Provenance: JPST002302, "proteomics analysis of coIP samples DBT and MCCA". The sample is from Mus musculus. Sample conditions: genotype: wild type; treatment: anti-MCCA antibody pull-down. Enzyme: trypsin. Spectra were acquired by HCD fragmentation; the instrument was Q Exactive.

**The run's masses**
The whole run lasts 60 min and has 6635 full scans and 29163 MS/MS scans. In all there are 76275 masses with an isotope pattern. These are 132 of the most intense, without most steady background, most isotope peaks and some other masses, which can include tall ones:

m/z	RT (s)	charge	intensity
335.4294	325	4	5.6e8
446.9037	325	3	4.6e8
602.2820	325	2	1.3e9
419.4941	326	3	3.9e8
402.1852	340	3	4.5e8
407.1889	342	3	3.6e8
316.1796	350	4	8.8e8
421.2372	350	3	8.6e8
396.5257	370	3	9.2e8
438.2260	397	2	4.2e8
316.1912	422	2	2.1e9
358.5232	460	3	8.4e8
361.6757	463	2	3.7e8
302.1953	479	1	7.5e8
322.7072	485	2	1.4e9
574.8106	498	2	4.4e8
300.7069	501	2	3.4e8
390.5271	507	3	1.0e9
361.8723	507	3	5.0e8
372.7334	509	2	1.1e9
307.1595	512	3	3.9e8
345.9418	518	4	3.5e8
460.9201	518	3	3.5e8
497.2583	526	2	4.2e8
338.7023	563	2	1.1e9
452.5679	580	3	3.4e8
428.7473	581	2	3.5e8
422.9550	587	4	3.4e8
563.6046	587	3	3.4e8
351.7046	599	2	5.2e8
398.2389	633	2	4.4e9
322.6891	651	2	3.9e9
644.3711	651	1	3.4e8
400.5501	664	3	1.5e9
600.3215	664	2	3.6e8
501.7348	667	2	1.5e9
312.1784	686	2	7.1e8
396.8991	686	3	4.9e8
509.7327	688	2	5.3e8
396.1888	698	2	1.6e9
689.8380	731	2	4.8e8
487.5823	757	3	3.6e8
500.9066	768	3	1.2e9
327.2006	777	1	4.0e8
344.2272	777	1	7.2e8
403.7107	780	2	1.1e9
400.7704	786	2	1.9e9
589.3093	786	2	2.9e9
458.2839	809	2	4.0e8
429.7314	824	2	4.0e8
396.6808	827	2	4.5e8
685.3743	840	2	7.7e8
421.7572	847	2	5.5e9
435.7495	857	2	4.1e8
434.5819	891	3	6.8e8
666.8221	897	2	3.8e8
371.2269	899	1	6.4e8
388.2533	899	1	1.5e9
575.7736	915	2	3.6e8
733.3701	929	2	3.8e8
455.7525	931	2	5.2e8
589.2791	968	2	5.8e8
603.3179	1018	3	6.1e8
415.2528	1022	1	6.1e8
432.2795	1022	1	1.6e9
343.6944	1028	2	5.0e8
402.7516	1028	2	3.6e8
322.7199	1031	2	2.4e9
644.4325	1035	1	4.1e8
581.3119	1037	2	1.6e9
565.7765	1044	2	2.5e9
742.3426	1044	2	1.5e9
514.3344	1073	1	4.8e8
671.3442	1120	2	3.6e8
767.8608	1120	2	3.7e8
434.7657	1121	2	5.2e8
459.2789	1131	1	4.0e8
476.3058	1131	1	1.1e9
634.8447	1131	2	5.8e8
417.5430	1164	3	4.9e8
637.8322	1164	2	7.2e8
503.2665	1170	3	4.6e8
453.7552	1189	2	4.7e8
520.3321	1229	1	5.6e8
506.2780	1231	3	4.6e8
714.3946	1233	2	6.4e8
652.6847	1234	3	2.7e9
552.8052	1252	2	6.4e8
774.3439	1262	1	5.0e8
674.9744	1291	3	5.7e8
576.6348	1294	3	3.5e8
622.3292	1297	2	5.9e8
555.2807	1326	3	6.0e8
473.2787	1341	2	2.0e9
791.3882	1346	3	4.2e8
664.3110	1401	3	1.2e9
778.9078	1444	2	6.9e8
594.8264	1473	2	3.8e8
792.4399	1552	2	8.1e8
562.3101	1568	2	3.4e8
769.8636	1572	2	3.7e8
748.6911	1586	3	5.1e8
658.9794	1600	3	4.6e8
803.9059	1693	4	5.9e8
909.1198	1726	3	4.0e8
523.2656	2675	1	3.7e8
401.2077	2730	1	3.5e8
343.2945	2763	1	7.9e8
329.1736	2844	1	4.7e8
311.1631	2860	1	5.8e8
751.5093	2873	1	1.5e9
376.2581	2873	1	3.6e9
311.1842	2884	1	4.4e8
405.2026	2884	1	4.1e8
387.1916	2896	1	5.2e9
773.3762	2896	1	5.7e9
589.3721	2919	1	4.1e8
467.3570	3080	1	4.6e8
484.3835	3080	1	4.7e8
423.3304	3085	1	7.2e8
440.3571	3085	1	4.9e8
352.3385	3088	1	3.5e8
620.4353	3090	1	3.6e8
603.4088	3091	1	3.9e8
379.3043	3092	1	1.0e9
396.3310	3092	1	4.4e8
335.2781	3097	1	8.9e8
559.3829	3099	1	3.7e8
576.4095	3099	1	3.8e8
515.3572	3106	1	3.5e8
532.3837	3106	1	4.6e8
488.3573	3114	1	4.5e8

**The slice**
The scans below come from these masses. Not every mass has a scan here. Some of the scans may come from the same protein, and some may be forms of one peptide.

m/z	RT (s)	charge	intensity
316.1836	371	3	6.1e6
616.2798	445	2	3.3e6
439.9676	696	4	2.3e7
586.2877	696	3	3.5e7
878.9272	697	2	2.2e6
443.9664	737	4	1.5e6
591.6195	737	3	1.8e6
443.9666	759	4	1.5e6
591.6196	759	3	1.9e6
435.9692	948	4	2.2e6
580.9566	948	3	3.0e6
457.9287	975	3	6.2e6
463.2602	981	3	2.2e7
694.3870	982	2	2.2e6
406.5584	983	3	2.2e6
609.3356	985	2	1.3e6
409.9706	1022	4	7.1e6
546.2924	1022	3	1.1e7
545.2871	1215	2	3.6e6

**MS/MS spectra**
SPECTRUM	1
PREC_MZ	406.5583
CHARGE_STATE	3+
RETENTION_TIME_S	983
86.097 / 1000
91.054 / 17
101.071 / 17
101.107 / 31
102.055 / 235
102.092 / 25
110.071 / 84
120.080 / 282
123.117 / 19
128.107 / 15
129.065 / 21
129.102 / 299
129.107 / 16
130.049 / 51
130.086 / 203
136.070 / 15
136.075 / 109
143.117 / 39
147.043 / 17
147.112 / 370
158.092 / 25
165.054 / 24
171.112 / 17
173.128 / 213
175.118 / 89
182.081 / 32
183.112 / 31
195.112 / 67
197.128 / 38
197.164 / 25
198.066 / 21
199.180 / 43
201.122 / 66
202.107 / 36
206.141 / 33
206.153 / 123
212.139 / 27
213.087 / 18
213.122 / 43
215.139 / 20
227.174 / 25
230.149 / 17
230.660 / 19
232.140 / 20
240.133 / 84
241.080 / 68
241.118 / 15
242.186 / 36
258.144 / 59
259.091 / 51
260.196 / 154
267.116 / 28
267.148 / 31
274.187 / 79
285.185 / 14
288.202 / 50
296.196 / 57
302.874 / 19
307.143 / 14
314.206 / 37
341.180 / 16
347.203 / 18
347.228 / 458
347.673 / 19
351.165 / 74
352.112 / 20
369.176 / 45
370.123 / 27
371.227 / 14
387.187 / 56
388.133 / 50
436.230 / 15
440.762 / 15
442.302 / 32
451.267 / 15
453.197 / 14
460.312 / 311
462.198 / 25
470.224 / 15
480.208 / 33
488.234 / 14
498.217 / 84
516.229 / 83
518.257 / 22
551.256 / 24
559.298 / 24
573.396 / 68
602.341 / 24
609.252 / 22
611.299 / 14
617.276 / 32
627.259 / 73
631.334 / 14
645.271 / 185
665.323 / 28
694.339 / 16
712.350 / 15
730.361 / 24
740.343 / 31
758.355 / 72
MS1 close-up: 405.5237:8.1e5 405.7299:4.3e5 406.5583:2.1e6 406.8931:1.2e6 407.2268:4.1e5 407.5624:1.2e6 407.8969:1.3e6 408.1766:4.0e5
Fragment matches:
ion	m/z
y1	147.112
y2	260.196
y3	347.228
y4	460.312
y4^2	230.660
y5	573.396
b2	258.144
b3	387.187
b4	516.229
b5	645.271
b6	758.355
y1-18	129.102
y1-17	130.086
y2-18	242.186
y4-18	442.302
b2-18	240.133
b2-17	241.118
b3-18	369.176
b4-18	498.217
b5-18	627.259
b6-18	740.343
a1	101.107
a2	230.149
a4	488.234
a5	617.276
a6	730.361
IS-28 internal	173.128
IS-18 internal	183.112
LI-28 internal	199.180
IS internal	201.122
LI internal	227.174
EE-18 internal	241.080
EE internal	259.091
LIS-18 internal	296.196
LIS internal	314.206
EEE-18 internal	370.123
EEE internal	388.133
imm(L/I)	86.097
imm(E)	102.055
Top candidate: KEEEELISLK
How sure: 99%
Not ruled out: nothing close
Protein: Troponin T, cardiac muscle (Tnnt2, P50752)

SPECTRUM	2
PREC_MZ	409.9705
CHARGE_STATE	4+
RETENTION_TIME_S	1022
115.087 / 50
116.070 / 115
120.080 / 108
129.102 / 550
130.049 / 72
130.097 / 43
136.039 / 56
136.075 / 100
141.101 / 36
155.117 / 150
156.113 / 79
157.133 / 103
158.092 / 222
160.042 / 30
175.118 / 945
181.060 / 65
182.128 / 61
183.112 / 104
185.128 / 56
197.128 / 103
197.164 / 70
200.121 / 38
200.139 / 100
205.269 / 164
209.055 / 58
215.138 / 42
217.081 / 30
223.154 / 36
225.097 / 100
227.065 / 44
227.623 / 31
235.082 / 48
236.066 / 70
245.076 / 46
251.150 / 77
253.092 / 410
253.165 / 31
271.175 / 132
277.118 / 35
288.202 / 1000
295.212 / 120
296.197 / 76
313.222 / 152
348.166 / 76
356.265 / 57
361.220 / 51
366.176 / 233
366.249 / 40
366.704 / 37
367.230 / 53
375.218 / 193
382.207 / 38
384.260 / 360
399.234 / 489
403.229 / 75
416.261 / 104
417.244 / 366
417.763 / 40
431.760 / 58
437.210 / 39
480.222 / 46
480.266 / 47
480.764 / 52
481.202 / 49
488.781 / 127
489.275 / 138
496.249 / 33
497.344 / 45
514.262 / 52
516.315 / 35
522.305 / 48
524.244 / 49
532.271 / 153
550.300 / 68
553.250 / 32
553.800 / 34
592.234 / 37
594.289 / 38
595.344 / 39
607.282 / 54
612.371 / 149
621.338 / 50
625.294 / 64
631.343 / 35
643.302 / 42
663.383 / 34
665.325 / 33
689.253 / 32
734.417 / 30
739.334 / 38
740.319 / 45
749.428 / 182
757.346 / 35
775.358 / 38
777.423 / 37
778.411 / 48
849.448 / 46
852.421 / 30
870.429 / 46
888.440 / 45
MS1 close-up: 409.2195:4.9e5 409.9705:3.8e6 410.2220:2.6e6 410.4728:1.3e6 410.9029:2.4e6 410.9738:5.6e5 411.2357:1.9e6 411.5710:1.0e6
Fragment matches:
ion	m/z
y1	175.118
y2	288.202
y3	417.244
y4	532.271
y6	775.358
y7	888.440
b2	200.139
b3	313.222
b4	384.260
b5	497.344
b6	612.371
b7	749.428
b7^2	375.218
b8^2	431.760
b9^2	488.781
y1-17	158.092
y2-17	271.175
y3-18	399.234
y4-18	514.262
y5-18	643.302
y6-18	757.346
y7-18	870.429
b2-18	182.128
b2-17	183.112
b3-18	295.212
b3-17	296.197
b4-18	366.249
b4-17	367.230
b6-17	595.344
b7-17^2	366.704
b9-17^2	480.266
a4	356.265
AL-28 internal	157.133
AL internal	185.128
ED-28 internal	217.081
HL-28 internal	223.154
DH-28 internal	225.097
ED-18 internal	227.065
ED internal	245.076
HL internal	251.150
DH internal	253.092
IDH internal	366.176
AIDH internal	437.210
DHLN internal	480.222
b9-17^2+i	480.764
Top candidate: KALAIDHLNEDQ[+0.9840]LR
How sure: 99%
Not ruled out: nothing close
Protein: Troponin T, cardiac muscle (Tnnt2, P50752)

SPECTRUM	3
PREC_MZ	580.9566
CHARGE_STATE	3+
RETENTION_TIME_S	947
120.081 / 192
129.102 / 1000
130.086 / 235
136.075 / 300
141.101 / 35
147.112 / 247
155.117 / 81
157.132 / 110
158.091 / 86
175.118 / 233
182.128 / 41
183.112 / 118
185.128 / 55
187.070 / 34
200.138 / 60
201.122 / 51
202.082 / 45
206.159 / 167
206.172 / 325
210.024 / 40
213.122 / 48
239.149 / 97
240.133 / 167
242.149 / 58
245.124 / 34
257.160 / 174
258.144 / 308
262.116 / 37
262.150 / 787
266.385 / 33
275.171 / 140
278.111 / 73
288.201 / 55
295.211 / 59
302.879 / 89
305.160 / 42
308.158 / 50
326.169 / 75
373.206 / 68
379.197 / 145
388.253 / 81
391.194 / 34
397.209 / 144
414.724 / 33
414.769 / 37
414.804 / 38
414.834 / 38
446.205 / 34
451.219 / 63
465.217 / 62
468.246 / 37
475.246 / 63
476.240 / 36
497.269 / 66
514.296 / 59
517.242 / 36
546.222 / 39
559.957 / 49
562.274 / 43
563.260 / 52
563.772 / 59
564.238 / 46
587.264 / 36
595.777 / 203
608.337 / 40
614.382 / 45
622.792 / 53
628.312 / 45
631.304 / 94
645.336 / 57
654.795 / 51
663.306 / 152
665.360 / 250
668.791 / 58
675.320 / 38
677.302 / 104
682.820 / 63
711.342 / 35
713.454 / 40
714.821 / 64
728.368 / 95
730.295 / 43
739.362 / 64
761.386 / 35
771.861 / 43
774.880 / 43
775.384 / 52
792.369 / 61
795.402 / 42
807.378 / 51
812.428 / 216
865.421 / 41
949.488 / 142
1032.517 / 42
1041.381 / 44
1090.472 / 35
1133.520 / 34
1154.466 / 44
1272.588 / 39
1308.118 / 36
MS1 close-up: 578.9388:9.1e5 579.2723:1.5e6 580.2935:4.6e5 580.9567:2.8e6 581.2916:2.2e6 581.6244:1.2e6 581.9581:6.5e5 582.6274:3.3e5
Fragment matches:
ion	m/z
y1	147.112
y2	275.171
y3	388.253
y5	608.337
y6	665.360
y7	812.428
y8	949.488
y8^2	475.246
y12^2	714.821
b2	200.138
b5	514.296
b6	645.336
b7	792.369
b8^2	465.217
b10	1133.520
b11^2	595.777
b12^2	677.302
y1-18	129.102
y1-17	130.086
y2-18	257.160
y2-17	258.144
y7-17	795.402
y9-64	1032.517
y12-64^2	682.820
b2-18	182.128
b2-17	183.112
b3-18	295.211
b5-17	497.269
b6-17	628.312
b7-64	728.368
b11-17^2	587.264
b12-17^2	668.791
FGG internal	262.116
GGY internal	278.111
GGYI internal	391.194
LSNM internal	446.205
imm(F)	120.081
imm(Y)	136.075
Top candidate: KALSNMM[+15.9949]HFGGYIQK
How sure: 98%
Not ruled out: nothing close
Protein: Troponin T, cardiac muscle (Tnnt2, P50752)

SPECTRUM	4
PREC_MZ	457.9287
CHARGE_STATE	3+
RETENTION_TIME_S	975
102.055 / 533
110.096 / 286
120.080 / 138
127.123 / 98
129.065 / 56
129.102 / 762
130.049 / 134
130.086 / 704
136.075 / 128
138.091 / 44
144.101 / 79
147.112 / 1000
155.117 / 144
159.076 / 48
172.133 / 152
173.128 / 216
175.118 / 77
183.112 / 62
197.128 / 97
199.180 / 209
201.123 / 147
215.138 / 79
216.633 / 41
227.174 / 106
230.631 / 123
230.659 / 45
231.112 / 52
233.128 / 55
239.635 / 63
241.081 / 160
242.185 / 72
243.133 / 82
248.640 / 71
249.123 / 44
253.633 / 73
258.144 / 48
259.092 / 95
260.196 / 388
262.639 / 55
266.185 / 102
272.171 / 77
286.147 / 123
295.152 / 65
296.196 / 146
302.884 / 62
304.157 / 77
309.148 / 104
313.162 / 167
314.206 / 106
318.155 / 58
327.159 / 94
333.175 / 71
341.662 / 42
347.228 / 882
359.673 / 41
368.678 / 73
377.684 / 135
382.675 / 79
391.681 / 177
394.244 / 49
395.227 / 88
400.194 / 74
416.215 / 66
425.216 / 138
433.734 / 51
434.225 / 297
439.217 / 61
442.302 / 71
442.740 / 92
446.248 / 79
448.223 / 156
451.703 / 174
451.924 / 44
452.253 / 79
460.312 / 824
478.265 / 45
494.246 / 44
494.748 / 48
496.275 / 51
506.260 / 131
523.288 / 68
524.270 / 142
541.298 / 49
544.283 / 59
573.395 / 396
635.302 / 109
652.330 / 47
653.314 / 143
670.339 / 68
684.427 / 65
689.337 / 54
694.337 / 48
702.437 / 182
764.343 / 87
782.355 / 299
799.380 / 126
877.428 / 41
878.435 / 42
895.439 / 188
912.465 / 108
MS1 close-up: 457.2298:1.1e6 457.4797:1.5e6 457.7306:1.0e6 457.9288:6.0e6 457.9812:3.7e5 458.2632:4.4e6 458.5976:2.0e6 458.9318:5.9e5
Against scan 1, this peptide measures about 154.11 Da heavier. The peaks in common include scan 1's y1, y2, y3, y4, y4^2 and y5. Moved by the same mass: scan 1's b3 to 541.298 (b4 here), b4 to 670.339 (b5 here), b5 to 799.380 (b6 here), b6 to 912.465 (b7 here).
Fragment matches:
ion	m/z
y1	147.112
y2	260.196
y3	347.228
y4	460.312
y4^2	230.659
y5	573.395
y6	702.437
b1	155.117
b4	541.298
b5	670.339
b6	799.380
b6^2	400.194
b7	912.465
y1-18	129.102
y1-17	130.086
y2-18	242.185
y4-18	442.302
y6-18	684.427
b2-17	266.185
b3-18	394.244
b3-17	395.227
b4-18	523.288
b4-17	524.270
b4-17^2	262.639
b5-18	652.330
b5-17	653.314
b5-17^2	327.159
b6-17	782.355
b6-17^2	391.681
b7-17	895.439
b7-17^2	448.223
a1	127.123
precursor-18^3	451.924
precursor-17^3	452.253
IS-28 internal	173.128
IS-18 internal	183.112
LI-28 internal	199.180
IS internal	201.123
EL-28 internal	215.138
LI internal	227.174
EE-18 internal	241.081
EL internal	243.133
KE internal	258.144
EE internal	259.092
LIS-18 internal	296.196
LIS internal	314.206
imm(E)	102.055
Top candidate: [+26.0157]-KKEEEELISLK
How sure: 90%
Not ruled out: nothing close
Protein: Troponin T, cardiac muscle (Tnnt2, P50752)

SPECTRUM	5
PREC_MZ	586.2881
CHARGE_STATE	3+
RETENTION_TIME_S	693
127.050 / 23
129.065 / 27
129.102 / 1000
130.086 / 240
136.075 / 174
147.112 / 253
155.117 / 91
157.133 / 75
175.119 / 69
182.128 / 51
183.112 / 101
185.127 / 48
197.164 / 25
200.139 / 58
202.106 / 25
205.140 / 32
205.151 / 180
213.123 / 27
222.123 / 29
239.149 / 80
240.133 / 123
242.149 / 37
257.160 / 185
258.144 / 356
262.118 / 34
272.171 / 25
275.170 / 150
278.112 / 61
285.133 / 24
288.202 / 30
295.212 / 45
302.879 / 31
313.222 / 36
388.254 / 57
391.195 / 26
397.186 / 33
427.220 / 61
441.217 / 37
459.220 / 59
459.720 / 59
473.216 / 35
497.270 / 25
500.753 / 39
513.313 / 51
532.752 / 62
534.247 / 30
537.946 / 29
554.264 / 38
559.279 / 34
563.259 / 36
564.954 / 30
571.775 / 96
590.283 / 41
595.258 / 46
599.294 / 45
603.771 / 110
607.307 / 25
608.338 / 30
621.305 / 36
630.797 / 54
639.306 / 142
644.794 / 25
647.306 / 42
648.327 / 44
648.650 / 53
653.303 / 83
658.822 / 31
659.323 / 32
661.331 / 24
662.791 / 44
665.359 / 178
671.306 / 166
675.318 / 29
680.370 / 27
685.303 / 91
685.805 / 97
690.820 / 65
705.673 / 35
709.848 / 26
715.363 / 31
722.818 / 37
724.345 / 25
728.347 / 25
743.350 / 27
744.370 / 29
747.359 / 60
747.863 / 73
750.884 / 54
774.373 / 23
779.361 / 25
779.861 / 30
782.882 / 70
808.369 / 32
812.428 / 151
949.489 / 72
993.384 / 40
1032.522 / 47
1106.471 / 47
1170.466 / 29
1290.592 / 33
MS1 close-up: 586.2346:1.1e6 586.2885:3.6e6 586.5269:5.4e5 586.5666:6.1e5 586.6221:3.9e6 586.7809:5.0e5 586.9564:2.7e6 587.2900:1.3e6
Relative to scan 3, this peptide measures about 15.99 Da heavier. Recurring here: that scan's b2, y1, y2, y3, y5, y6, y7 and y8. Moved by the same mass, divided by the ion's charge: that scan's b6 to 661.331, b7 to 808.369, b8^2 to 473.216, b11^2 to 603.771, b12^2 to 685.303.
Fragment matches:
ion	m/z
y1	147.112
y2	275.170
y3	388.254
y5	608.338
y6	665.359
y7	812.428
y8	949.489
y12^2	722.818
y13^2	779.361
b2	200.139
b3	313.222
b6	661.331
b7	808.369
b8^2	473.216
b11^2	603.771
b12^2	685.303
y1-18	129.102
y1-17	130.086
y2-18	257.160
y2-17	258.144
y6-17	648.327
y9-64	1032.522
y12-64^2	690.820
y13-64^2	747.359
b2-18	182.128
b2-17	183.112
b3-18	295.212
b5-17	497.270
b7-64	744.370
b11-17^2	595.258
precursor-64^3	564.954
FGG internal	262.118
GGY internal	278.112
GGYI internal	391.195
imm(Y)	136.075
b12^2+i	685.805
y13-64^2+i	747.863
y13^2+i	779.861
Top candidate: KALSNM[+15.9949]M[+15.9949]HFGGYIQK
How sure: 99%
Not ruled out: nothing close
Protein: Troponin T, cardiac muscle (Tnnt2, P50752)

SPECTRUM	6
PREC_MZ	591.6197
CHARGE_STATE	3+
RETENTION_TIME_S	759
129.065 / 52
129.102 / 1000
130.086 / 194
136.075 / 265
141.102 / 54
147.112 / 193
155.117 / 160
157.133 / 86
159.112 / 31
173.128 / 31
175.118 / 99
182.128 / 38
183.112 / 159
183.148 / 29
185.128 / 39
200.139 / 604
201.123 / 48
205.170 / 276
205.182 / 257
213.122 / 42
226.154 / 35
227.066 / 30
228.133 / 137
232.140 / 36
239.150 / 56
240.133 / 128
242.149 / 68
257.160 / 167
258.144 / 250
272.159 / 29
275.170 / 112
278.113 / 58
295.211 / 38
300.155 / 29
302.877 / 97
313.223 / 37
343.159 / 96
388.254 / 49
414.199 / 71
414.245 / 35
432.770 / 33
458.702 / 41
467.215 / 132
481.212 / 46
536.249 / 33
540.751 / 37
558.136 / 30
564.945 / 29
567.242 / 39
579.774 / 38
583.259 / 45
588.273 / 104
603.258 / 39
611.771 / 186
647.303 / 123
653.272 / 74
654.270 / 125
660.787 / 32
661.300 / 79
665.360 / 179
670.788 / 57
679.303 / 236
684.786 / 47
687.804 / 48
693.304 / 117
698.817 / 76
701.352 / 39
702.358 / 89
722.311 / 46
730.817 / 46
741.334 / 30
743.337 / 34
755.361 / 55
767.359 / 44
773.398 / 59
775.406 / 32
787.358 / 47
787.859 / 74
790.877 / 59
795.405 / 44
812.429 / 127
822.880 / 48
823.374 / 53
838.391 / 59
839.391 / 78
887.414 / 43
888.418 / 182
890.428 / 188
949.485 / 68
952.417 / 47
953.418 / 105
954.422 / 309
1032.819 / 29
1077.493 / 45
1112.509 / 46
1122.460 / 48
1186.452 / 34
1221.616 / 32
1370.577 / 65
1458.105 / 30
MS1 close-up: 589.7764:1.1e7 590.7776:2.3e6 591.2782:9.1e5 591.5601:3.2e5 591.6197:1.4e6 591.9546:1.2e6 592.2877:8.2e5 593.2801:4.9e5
Relative to scan 5, this peptide measures about 15.99 Da heavier. Shared peaks include scan 5's b2, b3, y1, y2, y3, y6, y7 and y8. Moved by the same mass, divided by the ion's charge: that scan's b8^2 to 481.212, b11^2 to 611.771, b12^2 to 693.304, y12^2 to 730.817, y13^2 to 787.358.
Fragment matches:
ion	m/z
y1	147.112
y2	275.170
y3	388.254
y6	665.360
y7	812.429
y8	949.485
y9	1112.509
y12^2	730.817
y13^2	787.358
y14^2	822.880
b2	200.139
b3	313.223
b8^2	481.212
b10^2	583.259
b11^2	611.771
b12^2	693.304
y1-18	129.102
y1-17	130.086
y2-18	257.160
y2-17	258.144
y7-17	795.405
y12-64^2	698.817
y12-17^2	722.311
y13-64^2	755.361
y14-64^2	790.877
b2-18	182.128
b2-17	183.112
b3-18	295.211
b11-17^2	603.258
b12-17^2	684.786
b13-17^2	741.334
ALS internal	272.159
GGY internal	278.113
imm(Y)	136.075
y13^2+i	787.859
y14^2+i	823.374
Top candidate: KALSNM[+15.9949]M[+31.9898]HFGGYIQK
How sure: 90%
Not ruled out: nothing close
Protein: Troponin T, cardiac muscle (Tnnt2, P50752)

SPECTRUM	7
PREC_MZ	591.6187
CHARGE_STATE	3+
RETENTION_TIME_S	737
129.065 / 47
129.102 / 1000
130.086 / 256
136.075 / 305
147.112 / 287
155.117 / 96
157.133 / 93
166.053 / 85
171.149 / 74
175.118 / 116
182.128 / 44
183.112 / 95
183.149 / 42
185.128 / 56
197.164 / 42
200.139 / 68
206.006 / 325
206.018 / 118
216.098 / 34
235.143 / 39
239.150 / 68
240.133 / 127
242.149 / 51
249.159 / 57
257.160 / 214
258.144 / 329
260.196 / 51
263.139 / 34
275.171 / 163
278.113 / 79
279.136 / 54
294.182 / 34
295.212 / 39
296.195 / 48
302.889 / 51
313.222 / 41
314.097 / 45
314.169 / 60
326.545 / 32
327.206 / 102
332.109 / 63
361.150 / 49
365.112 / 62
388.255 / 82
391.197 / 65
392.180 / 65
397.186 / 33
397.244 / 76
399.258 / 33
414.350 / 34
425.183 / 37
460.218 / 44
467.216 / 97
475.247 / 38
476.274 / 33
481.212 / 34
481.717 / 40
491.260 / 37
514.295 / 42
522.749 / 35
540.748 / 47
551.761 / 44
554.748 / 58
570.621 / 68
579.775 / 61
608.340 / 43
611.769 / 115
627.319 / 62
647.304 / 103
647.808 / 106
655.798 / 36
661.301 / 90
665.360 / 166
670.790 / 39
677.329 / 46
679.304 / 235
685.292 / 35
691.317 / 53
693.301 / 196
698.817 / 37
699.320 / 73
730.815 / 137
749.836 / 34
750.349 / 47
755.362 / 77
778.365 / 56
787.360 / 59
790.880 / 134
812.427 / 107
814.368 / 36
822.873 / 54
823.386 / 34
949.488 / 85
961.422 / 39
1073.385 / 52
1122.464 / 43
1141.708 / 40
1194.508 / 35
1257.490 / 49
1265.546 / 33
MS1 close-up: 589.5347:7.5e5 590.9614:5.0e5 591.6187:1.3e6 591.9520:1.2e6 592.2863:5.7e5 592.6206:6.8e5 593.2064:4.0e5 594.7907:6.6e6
Same precursor as scan 6 and at about the same time. A modification may sit on another residue here, which would move the fragments between the two sites. Shared peaks include scan 6's y2, y3, y6, y7, y8, y12^2, y13^2 and y14^2.
Fragment matches:
ion	m/z
y1	147.112
y2	275.171
y3	388.255
y5	608.340
y6	665.360
y7	812.427
y8	949.488
y8^2	475.247
y12^2	730.815
y13^2	787.360
y14^2	822.873
b2	200.139
b3	313.222
b5	514.295
b6	677.329
b8	961.422
b8^2	481.212
b9^2	554.748
b11^2	611.769
b12^2	693.301
b13^2	749.836
y1-18	129.102
y1-17	130.086
y2-18	257.160
y2-17	258.144
y12-64^2	698.817
y13-64^2	755.362
y14-64^2	790.880
y14-17^2	814.368
b2-18	182.128
b2-17	183.112
b3-18	295.212
b3-17	296.195
GGY internal	278.113
SNM[+31.9898] internal	365.112
GGYI internal	391.197
FGGY internal	425.183
imm(Y)	136.075
b8^2+i	481.717
Top candidate: KALSNM[+31.9898]M[+15.9949]HFGGYIQK
How sure: 90%
Not ruled out: nothing close
Protein: Troponin T, cardiac muscle (Tnnt2, P50752)

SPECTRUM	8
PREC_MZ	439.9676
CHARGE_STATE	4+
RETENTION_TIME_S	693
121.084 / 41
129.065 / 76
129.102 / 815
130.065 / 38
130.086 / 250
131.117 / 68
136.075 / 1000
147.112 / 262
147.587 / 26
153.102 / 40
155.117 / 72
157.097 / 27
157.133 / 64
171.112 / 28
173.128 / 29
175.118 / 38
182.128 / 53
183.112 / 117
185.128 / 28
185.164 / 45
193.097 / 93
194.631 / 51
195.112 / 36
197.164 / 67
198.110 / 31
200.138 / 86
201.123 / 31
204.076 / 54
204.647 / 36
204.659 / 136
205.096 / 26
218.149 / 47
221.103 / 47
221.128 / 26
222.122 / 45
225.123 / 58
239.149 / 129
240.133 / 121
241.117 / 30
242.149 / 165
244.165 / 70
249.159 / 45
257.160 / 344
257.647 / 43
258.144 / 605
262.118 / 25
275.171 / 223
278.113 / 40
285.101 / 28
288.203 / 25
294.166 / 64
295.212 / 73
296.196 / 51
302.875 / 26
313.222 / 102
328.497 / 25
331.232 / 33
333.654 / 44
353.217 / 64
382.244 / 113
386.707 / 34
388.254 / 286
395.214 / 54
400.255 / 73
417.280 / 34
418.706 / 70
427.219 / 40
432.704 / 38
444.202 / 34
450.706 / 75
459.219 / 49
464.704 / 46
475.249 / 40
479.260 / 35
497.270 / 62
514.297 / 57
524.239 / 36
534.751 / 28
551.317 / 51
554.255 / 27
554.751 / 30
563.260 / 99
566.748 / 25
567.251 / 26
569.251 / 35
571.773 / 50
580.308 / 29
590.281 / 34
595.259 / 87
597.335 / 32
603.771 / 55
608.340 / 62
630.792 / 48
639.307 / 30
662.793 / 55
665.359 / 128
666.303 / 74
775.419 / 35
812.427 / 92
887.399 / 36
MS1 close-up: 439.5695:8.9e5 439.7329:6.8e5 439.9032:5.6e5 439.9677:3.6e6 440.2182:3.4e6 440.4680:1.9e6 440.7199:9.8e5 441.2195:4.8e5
Same neutral mass as scan 5, in a different charge state and at about the same time. The peaks in common include scan 5's b3, b11^2, y1, y2, y3, y5, y6 and y7.
Fragment matches:
ion	m/z
y1	147.112
y2	275.171
y3	388.254
y3^2	194.631
y4	551.317
y5	608.340
y6	665.359
y7	812.427
y8^2	475.249
b2	200.138
b3	313.222
b4	400.255
b5	514.297
b11^2	603.771
y1-18	129.102
y1-17	130.086
y2-18	257.160
y2-17	258.144
b2-18	182.128
b2-17	183.112
b3-18	295.212
b3-17	296.196
b4-18	382.244
b5-17	497.270
b6-64	597.335
b8-17^2	464.704
b10-17^2	566.748
b11-17^2	595.259
AL-28 internal	157.133
LS-28 internal	173.128
AL internal	185.128
LS internal	201.123
FG internal	205.096
IQ internal	242.149
FGG internal	262.118
GGY internal	278.113
M[+15.9949]H internal	285.101
imm(Y)	136.075
b10-17^2+i	567.251
Top candidate: KALSNM[+15.9949]M[+15.9949]HFGGYIQK
How sure: 99%
Not ruled out: nothing close
Protein: Troponin T, cardiac muscle (Tnnt2, P50752)

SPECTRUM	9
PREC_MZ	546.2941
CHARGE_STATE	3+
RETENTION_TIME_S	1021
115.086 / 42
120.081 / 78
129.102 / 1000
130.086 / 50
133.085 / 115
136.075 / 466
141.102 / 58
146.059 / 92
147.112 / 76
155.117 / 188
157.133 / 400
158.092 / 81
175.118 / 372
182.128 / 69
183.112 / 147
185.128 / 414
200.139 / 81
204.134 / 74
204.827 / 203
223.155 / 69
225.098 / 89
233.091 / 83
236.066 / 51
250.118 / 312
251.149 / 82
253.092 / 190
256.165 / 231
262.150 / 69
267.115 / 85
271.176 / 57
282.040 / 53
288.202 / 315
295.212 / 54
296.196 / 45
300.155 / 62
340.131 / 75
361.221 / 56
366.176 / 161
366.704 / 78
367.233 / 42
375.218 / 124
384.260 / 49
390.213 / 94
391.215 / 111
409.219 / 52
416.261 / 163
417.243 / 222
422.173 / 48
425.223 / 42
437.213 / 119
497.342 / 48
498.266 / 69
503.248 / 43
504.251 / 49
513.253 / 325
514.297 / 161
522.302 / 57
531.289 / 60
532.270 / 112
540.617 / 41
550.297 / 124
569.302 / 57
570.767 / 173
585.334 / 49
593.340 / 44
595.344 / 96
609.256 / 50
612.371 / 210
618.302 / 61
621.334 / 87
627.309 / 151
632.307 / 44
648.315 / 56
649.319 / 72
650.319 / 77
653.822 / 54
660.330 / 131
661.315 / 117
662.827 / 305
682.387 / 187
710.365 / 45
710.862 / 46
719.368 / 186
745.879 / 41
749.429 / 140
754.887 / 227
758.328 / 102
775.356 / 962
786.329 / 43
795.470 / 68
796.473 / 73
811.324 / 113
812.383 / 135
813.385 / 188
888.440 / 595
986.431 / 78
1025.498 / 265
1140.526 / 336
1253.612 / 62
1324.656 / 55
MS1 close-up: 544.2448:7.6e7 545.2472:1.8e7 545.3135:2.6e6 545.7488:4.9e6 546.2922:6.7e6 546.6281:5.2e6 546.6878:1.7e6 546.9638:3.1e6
The same neutral mass as scan 2, in a different charge state and at about the same time. A modification may sit on another residue here, which would move the fragments between the two sites. Recurring here: scan 2's b5, b6, b7, b7^2, y1, y2, y6 and y7.
Fragment matches:
ion	m/z
y1	175.118
y2	288.202
y3	416.261
y4	531.289
y5	660.330
y6	775.356
y7	888.440
y8	1025.498
y8^2	513.253
y9	1140.526
y9^2	570.767
y10	1253.612
y10^2	627.309
y11	1324.656
y11^2	662.827
y12^2	719.368
y13^2	754.887
b2	200.139
b4	384.260
b5	497.342
b6	612.371
b7	749.429
b7^2	375.218
y1-17	158.092
y2-17	271.176
y6-17	758.328
y8-18^2	504.251
y10-18^2	618.302
y11-18^2	653.822
y12-18^2	710.365
y12-17^2	710.862
y13-18^2	745.879
b2-18	182.128
b2-17	183.112
b3-18	295.212
b3-17	296.196
b4-17	367.233
b6-17	595.344
b7-17^2	366.704
precursor-17^3	540.617
AL-28 internal	157.133
AL internal	185.128
HL-28 internal	223.155
DH-28 internal	225.098
HL internal	251.149
DH internal	253.092
ALA internal	256.165
AID internal	300.155
IDH internal	366.176
AIDH internal	437.213
Top candidate: KALAIDHLN[+0.9840]EDQLR
How sure: 55%
Not ruled out: KALAIDHLNEDQ[+0.9840]LR (prob. 40%)
The fragments leave the site open.
Protein: Troponin T, cardiac muscle (Tnnt2, P50752)

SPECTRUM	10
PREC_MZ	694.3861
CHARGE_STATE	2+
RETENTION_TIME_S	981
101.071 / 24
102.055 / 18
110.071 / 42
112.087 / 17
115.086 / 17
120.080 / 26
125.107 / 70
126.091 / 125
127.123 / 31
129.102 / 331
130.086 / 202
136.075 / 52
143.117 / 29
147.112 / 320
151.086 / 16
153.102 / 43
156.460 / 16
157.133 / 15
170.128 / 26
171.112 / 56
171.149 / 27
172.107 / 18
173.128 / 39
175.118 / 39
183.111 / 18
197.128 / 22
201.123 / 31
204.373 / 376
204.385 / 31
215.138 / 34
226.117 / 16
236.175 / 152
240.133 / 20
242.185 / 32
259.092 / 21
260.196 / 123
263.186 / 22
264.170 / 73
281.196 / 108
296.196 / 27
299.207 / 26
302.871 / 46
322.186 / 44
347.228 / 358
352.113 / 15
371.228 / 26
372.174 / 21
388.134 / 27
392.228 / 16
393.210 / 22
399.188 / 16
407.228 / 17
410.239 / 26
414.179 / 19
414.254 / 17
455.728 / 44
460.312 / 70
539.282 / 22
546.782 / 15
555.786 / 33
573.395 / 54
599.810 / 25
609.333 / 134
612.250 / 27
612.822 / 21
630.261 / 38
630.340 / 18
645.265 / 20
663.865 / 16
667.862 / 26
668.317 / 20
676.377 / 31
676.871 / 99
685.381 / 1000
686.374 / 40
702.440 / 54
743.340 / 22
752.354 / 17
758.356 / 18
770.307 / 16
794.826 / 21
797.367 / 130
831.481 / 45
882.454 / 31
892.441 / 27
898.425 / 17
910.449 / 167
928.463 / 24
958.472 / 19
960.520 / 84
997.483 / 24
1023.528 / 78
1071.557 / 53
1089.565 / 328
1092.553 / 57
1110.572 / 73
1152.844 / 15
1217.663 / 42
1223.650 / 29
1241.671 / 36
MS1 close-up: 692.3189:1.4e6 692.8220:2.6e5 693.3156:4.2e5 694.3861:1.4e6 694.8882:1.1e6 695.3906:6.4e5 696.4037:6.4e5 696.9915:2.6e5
Compared with scan 4, the neutral mass is about 15.99 Da heavier. The peaks in common include scan 4's y1, y2, y3, y4, y5 and y6. Moved by the same mass: scan 4's b1 to 171.112, b7 to 928.463.
Fragment matches:
ion	m/z
y1	147.112
y2	260.196
y3	347.228
y4	460.312
y5	573.395
y6	702.440
y7	831.481
y8	960.520
y9	1089.565
y10	1217.663
y10^2	609.333
b1	171.112
b2	299.207
b7	928.463
y1-18	129.102
y1-17	130.086
y2-18	242.185
y9-18	1071.557
b2-18	281.196
b3-18	410.239
b4-18	539.282
b5-18	668.317
b6-18	797.367
b6-18^2	399.188
b7-18	910.449
b7-18^2	455.728
b8-18	1023.528
b9-18	1110.572
b9-18^2	555.786
b10-18	1223.650
b10-17^2	612.822
a1	143.117
precursor-18^2	685.381
IS-28 internal	173.128
IS-18 internal	183.111
IS internal	201.123
EE internal	259.092
EEL internal	372.174
EEE internal	388.134
imm(E)	102.055
Top candidate: [+42.0106]-KKEEEELISLK
How sure: 90%
Not ruled out: nothing close
Protein: Troponin T, cardiac muscle (Tnnt2, P50752)

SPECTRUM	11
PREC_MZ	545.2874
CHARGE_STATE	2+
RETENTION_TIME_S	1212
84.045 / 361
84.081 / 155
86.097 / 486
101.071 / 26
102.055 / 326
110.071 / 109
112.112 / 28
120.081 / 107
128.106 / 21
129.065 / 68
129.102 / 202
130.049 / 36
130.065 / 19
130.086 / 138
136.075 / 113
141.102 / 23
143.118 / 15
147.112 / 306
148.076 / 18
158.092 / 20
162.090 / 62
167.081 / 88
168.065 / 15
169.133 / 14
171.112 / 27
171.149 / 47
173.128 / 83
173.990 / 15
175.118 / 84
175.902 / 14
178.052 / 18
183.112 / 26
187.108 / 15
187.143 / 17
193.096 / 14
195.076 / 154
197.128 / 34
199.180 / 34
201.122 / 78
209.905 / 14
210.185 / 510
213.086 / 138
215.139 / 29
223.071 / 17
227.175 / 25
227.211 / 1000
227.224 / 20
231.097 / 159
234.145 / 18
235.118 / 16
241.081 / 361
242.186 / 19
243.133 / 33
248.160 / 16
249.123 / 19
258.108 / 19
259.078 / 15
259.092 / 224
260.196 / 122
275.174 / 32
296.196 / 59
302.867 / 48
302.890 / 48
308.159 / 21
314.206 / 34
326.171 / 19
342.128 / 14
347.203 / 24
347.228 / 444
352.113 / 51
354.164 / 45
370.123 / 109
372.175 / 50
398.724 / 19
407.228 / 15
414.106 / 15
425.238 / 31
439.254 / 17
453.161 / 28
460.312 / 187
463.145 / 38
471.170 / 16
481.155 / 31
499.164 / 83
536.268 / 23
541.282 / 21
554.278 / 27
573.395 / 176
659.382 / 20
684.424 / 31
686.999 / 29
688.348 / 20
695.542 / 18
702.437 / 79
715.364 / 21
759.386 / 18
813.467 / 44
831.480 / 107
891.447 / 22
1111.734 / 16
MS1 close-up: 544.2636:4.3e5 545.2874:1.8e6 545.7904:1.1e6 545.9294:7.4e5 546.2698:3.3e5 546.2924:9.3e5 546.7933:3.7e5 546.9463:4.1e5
Relative to scan 1, the neutral mass is about 128.09 Da lighter. The peaks in common include that scan's y1, y2, y3, y4 and y5. Moved by the same mass: that scan's b3 to 259.092 (b2 here).
Fragment matches:
ion	m/z
y1	147.112
y2	260.196
y3	347.228
y4	460.312
y5	573.395
y6	702.437
y7	831.480
b2	259.092
y1-18	129.102
y1-17	130.086
y2-18	242.186
y6-18	684.424
y7-18	813.467
b2-18	241.081
b3-18	370.123
b4-18	499.164
a1	102.055
a2	231.097
IS-28 internal	173.128
IS-18 internal	183.112
LI-28 internal	199.180
IS internal	201.122
EL-28 internal	215.139
LI internal	227.175
EL internal	243.133
LIS-18 internal	296.196
LIS internal	314.206
EEL-18 internal	354.164
EEL internal	372.175
imm(E-18)	84.045
imm(K-17)	84.081
imm(L/I)	86.097
Top candidate: EEEELISLK
How sure: 99%
Not ruled out: nothing close
Protein: Troponin T, cardiac muscle (Tnnt2, P50752)

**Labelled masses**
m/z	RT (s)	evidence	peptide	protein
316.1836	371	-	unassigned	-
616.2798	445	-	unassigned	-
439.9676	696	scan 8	KALSNM[+15.9949]M[+15.9949]HFGGYIQK	Tnnt2
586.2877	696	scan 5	KALSNM[+15.9949]M[+15.9949]HFGGYIQK	Tnnt2
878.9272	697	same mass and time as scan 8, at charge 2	KALSNM[+15.9949]M[+15.9949]HFGGYIQK	Tnnt2
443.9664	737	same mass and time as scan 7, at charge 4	KALSNM[+31.9898]M[+15.9949]HFGGYIQK	Tnnt2
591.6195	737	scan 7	KALSNM[+31.9898]M[+15.9949]HFGGYIQK	Tnnt2
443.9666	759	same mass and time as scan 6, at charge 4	KALSNM[+15.9949]M[+31.9898]HFGGYIQK	Tnnt2
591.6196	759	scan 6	KALSNM[+15.9949]M[+31.9898]HFGGYIQK	Tnnt2
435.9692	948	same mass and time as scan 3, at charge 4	KALSNMM[+15.9949]HFGGYIQK	Tnnt2
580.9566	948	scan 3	KALSNMM[+15.9949]HFGGYIQK	Tnnt2
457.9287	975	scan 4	[+26.0157]-KKEEEELISLK	Tnnt2
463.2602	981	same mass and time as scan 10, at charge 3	[+42.0106]-KKEEEELISLK	Tnnt2
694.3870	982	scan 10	[+42.0106]-KKEEEELISLK	Tnnt2
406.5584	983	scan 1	KEEEELISLK	Tnnt2
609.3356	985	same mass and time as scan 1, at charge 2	KEEEELISLK	Tnnt2
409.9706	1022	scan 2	KALAIDHLNEDQ[+0.9840]LR	Tnnt2
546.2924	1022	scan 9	KALAIDHLN[+0.9840]EDQLR (site uncertain)	Tnnt2
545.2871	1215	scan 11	EEEELISLK	Tnnt2

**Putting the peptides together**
- Scans 1, 2, 3, 4, 5, 6, 7, 8, 9, 10 and 11: 5 peptides of Troponin T, cardiac muscle (Tnnt2, P50752). These scans cover residues 127-137, 189-203 and 230-243 of its 301 residues.